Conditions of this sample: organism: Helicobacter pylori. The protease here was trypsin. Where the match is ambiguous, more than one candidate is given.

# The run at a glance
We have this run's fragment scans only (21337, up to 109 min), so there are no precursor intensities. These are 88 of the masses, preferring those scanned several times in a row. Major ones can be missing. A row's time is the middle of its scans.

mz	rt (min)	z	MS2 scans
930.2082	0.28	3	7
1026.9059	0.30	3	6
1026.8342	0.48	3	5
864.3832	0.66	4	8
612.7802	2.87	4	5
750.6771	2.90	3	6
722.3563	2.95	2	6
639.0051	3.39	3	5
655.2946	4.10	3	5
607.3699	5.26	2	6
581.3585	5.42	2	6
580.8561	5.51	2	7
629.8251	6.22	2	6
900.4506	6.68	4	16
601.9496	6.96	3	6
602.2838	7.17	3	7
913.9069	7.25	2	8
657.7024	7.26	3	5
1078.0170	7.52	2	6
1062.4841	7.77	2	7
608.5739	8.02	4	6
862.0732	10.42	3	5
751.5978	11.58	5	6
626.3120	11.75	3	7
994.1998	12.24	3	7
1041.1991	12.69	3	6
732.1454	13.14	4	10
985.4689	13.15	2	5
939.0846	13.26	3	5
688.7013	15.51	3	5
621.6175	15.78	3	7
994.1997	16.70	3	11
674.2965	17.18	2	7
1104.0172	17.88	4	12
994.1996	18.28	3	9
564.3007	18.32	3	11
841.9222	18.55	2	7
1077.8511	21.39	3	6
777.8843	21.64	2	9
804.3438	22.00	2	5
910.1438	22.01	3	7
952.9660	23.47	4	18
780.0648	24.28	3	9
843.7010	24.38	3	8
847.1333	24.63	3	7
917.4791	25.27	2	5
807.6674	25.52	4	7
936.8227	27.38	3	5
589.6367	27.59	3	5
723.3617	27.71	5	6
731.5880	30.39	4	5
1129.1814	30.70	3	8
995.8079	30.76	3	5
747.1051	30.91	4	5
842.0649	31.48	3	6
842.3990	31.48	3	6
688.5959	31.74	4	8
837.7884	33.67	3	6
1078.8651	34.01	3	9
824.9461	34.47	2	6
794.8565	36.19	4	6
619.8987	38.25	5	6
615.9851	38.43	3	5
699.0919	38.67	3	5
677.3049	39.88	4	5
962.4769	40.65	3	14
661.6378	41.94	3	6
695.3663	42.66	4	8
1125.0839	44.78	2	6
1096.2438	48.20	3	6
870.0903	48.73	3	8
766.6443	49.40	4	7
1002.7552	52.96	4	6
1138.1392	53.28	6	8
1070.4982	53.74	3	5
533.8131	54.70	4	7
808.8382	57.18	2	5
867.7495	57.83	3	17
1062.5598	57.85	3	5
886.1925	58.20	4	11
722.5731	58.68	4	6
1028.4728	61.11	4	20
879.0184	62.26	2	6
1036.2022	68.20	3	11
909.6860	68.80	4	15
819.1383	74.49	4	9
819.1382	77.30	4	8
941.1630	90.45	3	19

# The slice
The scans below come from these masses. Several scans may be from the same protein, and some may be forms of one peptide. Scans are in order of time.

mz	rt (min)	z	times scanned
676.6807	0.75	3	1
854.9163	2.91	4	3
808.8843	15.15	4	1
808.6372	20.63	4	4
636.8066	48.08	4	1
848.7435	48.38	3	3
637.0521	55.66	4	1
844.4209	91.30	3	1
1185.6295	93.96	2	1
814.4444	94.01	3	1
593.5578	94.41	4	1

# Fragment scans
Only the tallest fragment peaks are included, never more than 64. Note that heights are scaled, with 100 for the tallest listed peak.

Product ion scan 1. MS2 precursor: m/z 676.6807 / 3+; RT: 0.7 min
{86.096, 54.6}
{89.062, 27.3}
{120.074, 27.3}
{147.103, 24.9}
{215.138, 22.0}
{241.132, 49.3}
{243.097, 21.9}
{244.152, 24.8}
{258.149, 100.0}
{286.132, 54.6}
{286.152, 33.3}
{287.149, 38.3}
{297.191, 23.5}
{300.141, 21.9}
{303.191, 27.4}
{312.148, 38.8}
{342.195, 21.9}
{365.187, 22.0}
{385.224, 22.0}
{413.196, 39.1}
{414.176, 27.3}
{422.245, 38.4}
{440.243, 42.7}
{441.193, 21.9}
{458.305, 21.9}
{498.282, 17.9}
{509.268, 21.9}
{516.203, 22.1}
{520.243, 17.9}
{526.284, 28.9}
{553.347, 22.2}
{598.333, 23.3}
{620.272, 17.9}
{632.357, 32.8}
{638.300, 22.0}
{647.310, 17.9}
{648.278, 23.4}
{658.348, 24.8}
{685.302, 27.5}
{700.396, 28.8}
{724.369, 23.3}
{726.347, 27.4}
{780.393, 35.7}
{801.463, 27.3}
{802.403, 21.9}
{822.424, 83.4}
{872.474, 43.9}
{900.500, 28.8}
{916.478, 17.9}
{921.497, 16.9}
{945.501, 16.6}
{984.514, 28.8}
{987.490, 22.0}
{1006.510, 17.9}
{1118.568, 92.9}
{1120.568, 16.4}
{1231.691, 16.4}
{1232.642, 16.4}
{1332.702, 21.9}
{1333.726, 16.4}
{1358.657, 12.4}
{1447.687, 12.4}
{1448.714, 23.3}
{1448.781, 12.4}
Proposed sequence: WVVPVDTIMDATFIHGVK - probable
Interpreted peaks: imm. L/I (86.096), b2 (286.152), y6-NH3^2 (342.195), b3 (385.224), y5 (553.347), y13^2 (724.369), y7 (801.463), y15^2 (822.424), y17^2 (921.497), y10 (1118.568), y12 (1332.702)

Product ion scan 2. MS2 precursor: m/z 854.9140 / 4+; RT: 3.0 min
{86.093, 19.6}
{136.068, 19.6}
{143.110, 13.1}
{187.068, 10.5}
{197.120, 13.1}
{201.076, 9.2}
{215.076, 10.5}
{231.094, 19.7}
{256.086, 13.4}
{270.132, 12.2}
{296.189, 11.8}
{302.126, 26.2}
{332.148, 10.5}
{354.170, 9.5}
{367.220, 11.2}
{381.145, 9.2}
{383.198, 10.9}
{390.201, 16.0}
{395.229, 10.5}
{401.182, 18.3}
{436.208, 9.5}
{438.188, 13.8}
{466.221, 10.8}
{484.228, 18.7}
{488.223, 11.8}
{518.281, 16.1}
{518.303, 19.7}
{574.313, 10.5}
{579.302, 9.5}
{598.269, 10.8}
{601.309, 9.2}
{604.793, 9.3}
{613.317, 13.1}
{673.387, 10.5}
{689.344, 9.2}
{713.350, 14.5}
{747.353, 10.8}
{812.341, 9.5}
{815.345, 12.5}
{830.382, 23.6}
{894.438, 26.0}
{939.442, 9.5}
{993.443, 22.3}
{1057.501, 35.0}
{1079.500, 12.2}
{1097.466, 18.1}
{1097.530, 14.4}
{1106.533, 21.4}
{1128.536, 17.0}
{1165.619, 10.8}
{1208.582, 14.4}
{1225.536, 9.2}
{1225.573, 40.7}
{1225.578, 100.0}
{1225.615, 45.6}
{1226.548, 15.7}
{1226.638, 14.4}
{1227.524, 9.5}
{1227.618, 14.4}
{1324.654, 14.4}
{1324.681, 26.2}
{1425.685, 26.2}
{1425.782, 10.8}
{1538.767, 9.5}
Proposed sequence: [Carbamidomethyl]-LKEDAESYLGESVTEAVITVPAYFNDSQRK - unlikely; or LK[Carbamidomethyl]EDAESYLGESVTEAVITVPAYFNDSQRK - unlikely
Interpreted peaks for the leading candidate: b8-H2O^2 (488.223), y4 (518.303), y10-NH3^2 (604.793), y16^3 (613.317), y12^2 (713.350), b7 (830.382), y7 (894.438), b8 (993.443), y8 (1057.501), b9 (1106.533), y9 (1128.536), y10-NH3 (1208.582), y10 (1225.578), y11 (1324.654), y12 (1425.685), y13 (1538.767)

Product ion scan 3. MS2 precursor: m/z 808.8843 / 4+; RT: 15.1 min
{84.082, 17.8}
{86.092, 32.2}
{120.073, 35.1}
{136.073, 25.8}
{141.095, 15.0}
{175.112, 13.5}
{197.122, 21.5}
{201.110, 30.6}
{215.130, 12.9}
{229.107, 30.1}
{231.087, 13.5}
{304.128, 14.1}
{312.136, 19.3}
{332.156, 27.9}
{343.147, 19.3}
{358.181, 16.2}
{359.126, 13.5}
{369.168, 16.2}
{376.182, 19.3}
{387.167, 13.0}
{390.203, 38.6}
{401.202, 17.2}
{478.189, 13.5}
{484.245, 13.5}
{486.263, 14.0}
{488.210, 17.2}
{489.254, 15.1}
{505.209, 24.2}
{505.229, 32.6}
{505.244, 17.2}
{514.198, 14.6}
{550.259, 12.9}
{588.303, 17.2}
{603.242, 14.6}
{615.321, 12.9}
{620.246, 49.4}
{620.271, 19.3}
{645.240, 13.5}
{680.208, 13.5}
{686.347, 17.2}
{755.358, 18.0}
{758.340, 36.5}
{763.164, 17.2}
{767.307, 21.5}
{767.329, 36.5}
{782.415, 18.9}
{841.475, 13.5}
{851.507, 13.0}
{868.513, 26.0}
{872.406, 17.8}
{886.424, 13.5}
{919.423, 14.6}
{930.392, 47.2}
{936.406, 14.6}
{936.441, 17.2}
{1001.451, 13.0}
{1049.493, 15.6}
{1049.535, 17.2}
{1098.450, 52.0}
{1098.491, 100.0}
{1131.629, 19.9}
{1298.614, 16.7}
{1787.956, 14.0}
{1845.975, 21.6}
Proposed sequence: LKEDAESYLGESVTEAVITVPAYFN[Deamidated]DSQR - probable
Interpreted peaks: imm. K-NH3 (84.082), imm. Y (136.073), y3 (390.203), b4 (486.263), y4-NH3 (488.210), y4 (505.244), y5-NH3 (603.242), y5 (620.271), b6 (686.347), b7-H2O (755.358), y6 (767.329), y14-H2O^2 (782.415), b8-NH3 (919.423), y7 (930.392), b8 (936.441), y8 (1001.451), b9 (1049.535), y9 (1098.491), y11 (1298.614)

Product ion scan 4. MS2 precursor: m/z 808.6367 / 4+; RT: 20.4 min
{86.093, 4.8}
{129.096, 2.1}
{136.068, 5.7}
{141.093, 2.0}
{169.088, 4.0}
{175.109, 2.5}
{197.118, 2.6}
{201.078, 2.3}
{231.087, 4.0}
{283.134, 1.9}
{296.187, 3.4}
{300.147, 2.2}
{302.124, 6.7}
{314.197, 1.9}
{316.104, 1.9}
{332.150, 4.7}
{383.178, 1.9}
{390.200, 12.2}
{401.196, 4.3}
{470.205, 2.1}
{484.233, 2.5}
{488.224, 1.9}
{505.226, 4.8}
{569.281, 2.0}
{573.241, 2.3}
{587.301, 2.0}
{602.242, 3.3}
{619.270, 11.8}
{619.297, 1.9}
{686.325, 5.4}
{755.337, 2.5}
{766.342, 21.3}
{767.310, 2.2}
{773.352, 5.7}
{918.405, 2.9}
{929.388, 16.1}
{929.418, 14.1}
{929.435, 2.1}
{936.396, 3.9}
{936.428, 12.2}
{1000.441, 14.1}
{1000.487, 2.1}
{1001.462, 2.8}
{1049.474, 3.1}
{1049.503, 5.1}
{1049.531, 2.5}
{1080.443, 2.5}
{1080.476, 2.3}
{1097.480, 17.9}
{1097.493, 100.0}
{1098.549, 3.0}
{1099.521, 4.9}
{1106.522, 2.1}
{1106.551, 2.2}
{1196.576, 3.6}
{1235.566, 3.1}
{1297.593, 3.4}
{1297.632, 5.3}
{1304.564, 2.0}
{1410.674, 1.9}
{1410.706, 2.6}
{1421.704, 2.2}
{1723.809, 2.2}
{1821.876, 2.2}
Compared with scan 3, the neutral mass is about 0.99 Da lighter. The peaks in common include scan 3's b8 and y3. Shifted by that mass: that scan's y5 to 619.270, y6 to 766.342, y7 to 929.418, y8 to 1000.441, y9 to 1097.493.
Proposed sequence: LKEDAESYLGESVTEAVITVPAYFNDSQR - confident
Interpreted peaks: y3 (390.200), y4 (505.226), y5-NH3 (602.242), y5 (619.270), b6 (686.325), b7-H2O (755.337), y6 (766.342), b7 (773.352), b8-H2O (918.405), y7 (929.418), b8 (936.428), y8 (1000.441), b9 (1049.503), y9-NH3 (1080.476), y9 (1097.493), b10 (1106.522), y10 (1196.576), b11 (1235.566), y11 (1297.632), y12 (1410.706), b13 (1421.704), b17 (1821.876)

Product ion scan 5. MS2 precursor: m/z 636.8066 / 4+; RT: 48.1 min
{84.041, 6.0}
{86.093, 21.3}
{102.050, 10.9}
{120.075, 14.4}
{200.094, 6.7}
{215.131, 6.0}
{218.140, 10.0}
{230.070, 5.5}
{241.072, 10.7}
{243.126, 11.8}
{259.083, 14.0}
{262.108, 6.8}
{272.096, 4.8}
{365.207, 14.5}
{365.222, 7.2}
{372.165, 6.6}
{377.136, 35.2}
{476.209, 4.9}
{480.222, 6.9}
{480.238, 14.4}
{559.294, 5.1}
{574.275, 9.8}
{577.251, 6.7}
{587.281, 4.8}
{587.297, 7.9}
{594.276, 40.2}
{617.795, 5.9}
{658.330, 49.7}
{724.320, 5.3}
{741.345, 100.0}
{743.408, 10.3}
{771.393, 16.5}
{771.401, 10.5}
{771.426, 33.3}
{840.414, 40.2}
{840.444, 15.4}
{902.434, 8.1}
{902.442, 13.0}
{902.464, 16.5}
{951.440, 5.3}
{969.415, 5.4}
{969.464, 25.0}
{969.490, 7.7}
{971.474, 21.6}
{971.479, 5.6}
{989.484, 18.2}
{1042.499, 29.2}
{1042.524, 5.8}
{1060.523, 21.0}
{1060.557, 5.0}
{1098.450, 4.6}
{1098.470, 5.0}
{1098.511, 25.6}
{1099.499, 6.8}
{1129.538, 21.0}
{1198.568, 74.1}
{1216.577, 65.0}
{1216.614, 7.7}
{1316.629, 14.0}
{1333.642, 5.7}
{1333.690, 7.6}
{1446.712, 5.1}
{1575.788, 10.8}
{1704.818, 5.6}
Proposed sequence: AQLHHAIMSASSVIEEVFNDFAK - confident
Interpreted peaks: imm. L/I (86.093), y3 (365.222), internal VFND (476.209), y4 (480.238), b11^2 (574.275), y5-NH3 (577.251), b5 (587.297), y5 (594.276), b12^2 (617.795), b6 (658.330), y6-NH3 (724.320), y6 (741.345), b7 (771.426), y7 (840.414), b17^2 (902.442), b8 (902.464), y8-H2O (951.440), y8 (969.464), b9-H2O (971.479), b9 (989.484), b10-H2O (1042.524), b10 (1060.523), y9 (1098.511), b11-H2O (1129.538), b12-H2O (1216.577), b13-NH3 (1316.629), b13 (1333.690), b14 (1446.712), b15 (1575.788), b16 (1704.818)

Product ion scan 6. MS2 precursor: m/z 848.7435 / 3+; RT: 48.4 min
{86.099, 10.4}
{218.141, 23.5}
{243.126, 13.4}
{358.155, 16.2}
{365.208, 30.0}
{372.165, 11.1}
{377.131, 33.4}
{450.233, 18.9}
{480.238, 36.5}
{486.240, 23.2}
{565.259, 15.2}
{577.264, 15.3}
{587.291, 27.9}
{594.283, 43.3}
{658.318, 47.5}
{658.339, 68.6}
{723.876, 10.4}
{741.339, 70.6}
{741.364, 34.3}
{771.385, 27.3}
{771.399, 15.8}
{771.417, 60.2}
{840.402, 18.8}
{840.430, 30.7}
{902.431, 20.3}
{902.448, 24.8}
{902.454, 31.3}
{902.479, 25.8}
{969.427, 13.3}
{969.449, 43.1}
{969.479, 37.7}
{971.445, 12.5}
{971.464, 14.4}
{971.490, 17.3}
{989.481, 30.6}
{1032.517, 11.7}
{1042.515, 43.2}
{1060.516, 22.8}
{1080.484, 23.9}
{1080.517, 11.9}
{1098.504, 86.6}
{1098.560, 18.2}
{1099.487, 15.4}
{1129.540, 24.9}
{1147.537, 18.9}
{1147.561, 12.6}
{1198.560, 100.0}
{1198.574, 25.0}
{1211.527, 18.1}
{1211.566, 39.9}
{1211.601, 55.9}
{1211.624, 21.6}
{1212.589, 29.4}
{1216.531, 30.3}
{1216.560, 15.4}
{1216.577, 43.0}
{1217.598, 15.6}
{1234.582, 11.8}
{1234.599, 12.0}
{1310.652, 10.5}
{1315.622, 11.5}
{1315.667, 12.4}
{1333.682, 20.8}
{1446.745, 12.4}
The same neutral mass as scan 5, in a different charge state and at about the same time. The peaks in common include scan 5's b10, b13, b17^2, y4, y5, y7, y8 and y9.
Proposed sequence: AQLHHAIMSASSVIEEVFNDFAK - confident
Interpreted peaks: imm. L/I (86.099), y4 (480.238), b9-H2O^2 (486.240), y5-NH3 (577.264), y5 (594.283), b6 (658.339), b14^2 (723.876), y6 (741.364), b7 (771.417), y7 (840.430), b17^2 (902.454), b8 (902.479), y8 (969.479), b9-H2O (971.490), b9 (989.481), b10-H2O (1042.515), b10 (1060.516), y9-H2O (1080.484), y9 (1098.504), b11-H2O (1129.540), b11 (1147.561), y10 (1211.601), b12-H2O (1216.577), b12 (1234.599), y11 (1310.652), b13-H2O (1315.667), b13 (1333.682), b14 (1446.745)

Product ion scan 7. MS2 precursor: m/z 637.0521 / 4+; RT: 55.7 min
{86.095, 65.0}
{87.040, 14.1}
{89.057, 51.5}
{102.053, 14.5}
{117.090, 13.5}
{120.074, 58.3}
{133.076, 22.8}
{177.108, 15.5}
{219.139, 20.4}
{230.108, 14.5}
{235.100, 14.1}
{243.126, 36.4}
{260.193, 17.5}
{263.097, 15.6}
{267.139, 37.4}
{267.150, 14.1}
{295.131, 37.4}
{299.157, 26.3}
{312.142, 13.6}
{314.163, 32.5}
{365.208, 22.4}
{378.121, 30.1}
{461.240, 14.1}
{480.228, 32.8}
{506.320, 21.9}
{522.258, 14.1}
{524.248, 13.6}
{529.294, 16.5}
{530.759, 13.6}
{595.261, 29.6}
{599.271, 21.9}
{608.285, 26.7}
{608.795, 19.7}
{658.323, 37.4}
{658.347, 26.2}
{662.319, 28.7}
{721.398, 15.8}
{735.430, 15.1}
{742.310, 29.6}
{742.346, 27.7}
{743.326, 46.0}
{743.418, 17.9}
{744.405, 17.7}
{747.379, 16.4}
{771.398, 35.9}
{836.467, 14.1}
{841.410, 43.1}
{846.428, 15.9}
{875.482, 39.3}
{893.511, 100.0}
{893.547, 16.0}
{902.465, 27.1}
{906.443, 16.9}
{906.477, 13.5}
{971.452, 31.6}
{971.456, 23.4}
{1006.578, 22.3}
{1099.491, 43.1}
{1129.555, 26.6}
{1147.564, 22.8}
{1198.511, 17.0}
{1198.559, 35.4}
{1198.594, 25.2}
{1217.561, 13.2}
Relative to scan 6, the neutral mass is about 0.97 Da heavier. Shared peaks include that scan's b6, b8 and b11. Moved by the same mass: that scan's y5 to 595.261, y6 to 742.346, y7 to 841.410, y9 to 1099.491.
Proposed sequence: AQLHHAIMSASSVIEEVFN[Deamidated]DFAK - possible
Interpreted peaks: imm. L/I (86.095), imm. E (102.053), b10-NH3^2 (522.258), y5 (595.261), b12-H2O^2 (608.795), b13-H2O^2 (658.323), b6 (658.347), y6 (742.346), y7 (841.410), b8 (902.465), y18-NH3^2 (971.456), y9 (1099.491), b11-H2O (1129.555), b11 (1147.564), b12-NH3 (1217.561)

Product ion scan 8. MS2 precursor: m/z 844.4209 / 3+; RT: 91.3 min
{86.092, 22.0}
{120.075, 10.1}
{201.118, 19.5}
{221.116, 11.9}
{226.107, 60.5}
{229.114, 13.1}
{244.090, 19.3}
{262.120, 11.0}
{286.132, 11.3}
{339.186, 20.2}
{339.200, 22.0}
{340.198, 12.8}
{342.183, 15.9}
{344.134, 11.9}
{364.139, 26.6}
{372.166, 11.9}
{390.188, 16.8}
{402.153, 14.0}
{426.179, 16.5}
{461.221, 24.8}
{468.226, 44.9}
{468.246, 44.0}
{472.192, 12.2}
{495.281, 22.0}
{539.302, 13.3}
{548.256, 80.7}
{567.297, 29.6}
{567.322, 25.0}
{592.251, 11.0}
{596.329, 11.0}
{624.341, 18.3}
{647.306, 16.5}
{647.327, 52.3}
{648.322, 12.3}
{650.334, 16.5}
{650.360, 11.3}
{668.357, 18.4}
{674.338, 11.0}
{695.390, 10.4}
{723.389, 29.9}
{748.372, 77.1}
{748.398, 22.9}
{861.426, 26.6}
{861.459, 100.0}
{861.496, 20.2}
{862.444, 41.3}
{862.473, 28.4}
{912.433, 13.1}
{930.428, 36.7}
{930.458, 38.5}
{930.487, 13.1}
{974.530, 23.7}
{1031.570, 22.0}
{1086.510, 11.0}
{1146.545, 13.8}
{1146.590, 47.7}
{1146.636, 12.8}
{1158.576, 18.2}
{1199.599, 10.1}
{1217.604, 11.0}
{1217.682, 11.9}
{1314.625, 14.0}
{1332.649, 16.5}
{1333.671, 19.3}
Proposed sequence: GVPQIEVTFDIDAN[Deamidated]GILTVSAQDK - probable
Interpreted peaks: internal AN[Deamidated]G (244.090), internal PQI (339.200), y3 (390.188), b5 (495.281), y5 (548.256), b6 (624.341), y6 (647.327), internal PQIEVT (668.357), b7 (723.389), y7 (748.372), y8 (861.459), y9 (974.530), y10 (1031.570), y11 (1146.590), b11 (1199.599), y12 (1217.604), b12 (1314.625), y13 (1332.649)

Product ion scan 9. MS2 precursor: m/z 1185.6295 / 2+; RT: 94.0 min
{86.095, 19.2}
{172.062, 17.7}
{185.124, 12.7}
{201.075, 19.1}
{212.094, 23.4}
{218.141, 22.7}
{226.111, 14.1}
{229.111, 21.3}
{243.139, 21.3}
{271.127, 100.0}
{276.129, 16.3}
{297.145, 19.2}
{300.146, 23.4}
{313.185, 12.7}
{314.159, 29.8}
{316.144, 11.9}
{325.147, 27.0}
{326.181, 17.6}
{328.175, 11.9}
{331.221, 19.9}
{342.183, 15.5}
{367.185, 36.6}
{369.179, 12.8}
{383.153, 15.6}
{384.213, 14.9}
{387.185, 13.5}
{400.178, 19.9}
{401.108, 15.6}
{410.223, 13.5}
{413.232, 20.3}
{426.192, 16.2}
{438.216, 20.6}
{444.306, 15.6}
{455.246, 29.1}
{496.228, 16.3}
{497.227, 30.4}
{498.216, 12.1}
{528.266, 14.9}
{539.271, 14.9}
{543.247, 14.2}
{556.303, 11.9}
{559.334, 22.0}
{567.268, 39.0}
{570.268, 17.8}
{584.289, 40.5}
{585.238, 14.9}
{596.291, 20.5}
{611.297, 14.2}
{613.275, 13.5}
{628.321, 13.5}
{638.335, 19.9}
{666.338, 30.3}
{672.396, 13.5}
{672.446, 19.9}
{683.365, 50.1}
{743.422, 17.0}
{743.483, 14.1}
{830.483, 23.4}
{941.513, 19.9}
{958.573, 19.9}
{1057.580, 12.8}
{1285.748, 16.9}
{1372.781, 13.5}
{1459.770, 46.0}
Proposed sequence: NGVLAEVVESSDLVQSAIDLIAK - probable
Interpreted peaks: imm. L/I (86.095), y5 (559.334), b6-NH3 (567.268), b7-NH3 (666.338), b7 (683.365), y8 (830.483), y9-NH3 (941.513), y9 (958.573), y12 (1285.748), y13 (1372.781)

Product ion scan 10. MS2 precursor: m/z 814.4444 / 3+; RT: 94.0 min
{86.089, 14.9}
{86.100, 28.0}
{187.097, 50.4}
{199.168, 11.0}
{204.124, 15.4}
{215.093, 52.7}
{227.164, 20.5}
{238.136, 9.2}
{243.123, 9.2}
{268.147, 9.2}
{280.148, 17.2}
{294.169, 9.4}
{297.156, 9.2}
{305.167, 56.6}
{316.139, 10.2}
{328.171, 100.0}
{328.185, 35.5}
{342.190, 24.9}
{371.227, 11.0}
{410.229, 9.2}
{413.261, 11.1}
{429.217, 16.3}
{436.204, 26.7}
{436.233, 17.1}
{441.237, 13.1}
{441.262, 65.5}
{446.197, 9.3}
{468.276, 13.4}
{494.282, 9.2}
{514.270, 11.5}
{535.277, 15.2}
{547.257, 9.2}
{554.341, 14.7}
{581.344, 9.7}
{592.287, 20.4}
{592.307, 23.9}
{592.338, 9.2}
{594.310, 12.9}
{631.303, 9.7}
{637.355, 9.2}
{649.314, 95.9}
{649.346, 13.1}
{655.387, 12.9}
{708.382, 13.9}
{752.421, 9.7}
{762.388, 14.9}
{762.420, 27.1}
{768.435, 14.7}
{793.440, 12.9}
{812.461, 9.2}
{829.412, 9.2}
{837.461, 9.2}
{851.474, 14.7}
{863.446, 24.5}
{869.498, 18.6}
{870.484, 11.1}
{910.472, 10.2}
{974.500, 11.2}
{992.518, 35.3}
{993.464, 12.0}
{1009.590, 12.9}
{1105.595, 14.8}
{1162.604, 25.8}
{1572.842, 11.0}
Proposed sequence: DVLLLDVTPLSLGIETLGGVM[Carbamidomethyl]TK - unlikely
Interpreted peaks: y4^2 (268.147), b3 (328.185), internal LSLG (371.227), y5 (592.307), y6 (649.346), y7 (762.420), b7 (768.435), y16^2 (837.461), b8-H2O (851.474), b8 (869.498), y9-H2O (974.500), y9 (992.518), y10 (1105.595), y11 (1162.604), y15 (1572.842)

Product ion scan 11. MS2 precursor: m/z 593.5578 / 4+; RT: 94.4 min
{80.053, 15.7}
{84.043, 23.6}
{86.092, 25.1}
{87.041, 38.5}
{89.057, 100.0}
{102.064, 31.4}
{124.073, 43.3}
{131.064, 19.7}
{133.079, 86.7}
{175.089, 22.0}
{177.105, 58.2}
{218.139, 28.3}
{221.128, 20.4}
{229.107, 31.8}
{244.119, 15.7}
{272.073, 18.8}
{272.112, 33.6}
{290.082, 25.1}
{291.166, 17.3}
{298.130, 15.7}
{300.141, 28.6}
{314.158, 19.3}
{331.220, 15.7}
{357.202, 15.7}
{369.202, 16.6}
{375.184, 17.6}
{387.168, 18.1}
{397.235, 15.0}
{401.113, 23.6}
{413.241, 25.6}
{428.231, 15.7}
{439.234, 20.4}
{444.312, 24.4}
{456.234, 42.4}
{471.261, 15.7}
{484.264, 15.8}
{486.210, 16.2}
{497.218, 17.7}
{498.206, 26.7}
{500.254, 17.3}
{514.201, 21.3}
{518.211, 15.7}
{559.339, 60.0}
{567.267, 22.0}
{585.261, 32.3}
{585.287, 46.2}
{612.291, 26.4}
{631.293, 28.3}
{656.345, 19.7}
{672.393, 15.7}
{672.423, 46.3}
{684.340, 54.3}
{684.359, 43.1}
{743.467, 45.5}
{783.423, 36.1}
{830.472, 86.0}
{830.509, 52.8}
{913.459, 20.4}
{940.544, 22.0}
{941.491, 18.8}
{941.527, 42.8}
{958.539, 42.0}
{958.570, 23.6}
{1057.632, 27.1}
Proposed sequence: N[Deamidated]GVLAEVVESSDLVQSAIDLIAK - likely
Interpreted peaks: imm. E-H2O (84.043), internal VLAE (413.241), y4 (444.312), y9-NH3^2 (471.261), y5 (559.339), b6-H2O (567.267), b6 (585.287), y6 (672.423), b7 (684.359), y7 (743.467), b8 (783.423), y8 (830.509), y9-H2O (940.544), y9-NH3 (941.527), y9 (958.570), y10 (1057.632)

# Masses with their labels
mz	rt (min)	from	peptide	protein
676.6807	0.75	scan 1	WVVPVDTIMDATFIHGVK	Lipooligosaccharide 5G8 epitope biosynthesis-associated protein (Lex2B) (A0AB36KMQ1)
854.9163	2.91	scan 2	[Carbamidomethyl]-LKEDAESYLGESVTEAVITVPAYFNDSQRK (only a guess)	dnaK, if the peptide is right
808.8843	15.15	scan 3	LKEDAESYLGESVTEAVITVPAYFN[Deamidated]DSQR	dnaK
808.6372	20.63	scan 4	LKEDAESYLGESVTEAVITVPAYFNDSQR	dnaK
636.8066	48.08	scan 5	AQLHHAIMSASSVIEEVFNDFAK	2-oxoacid:ferredoxin oxidoreductase subunit alpha (A0ABD7CCW7)
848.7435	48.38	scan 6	AQLHHAIMSASSVIEEVFNDFAK	2-oxoacid:ferredoxin oxidoreductase subunit alpha (A0ABD7CCW7)
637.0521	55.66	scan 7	AQLHHAIMSASSVIEEVFN[Deamidated]DFAK (uncertain)	2-oxoacid:ferredoxin oxidoreductase subunit alpha (A0ABD7CCW7), if the peptide is right
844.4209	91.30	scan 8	GVPQIEVTFDIDAN[Deamidated]GILTVSAQDK	dnaK
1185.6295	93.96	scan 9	NGVLAEVVESSDLVQSAIDLIAK	Aminopeptidase P family protein (A0AAE7P767)
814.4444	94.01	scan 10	DVLLLDVTPLSLGIETLGGVM[Carbamidomethyl]TK (only a guess)	dnaK, if the peptide is right
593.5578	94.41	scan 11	N[Deamidated]GVLAEVVESSDLVQSAIDLIAK (uncertain)	Aminopeptidase P family protein (A0AAE7P767), if the peptide is right

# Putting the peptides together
- Scans 3, 4 and 8: 2 peptides of Chaperone protein DnaK (dnaK, P55994). These scans cover residues 122-150 and 462-485 of its 620 residues. Scans 2 and 10 may belong here too.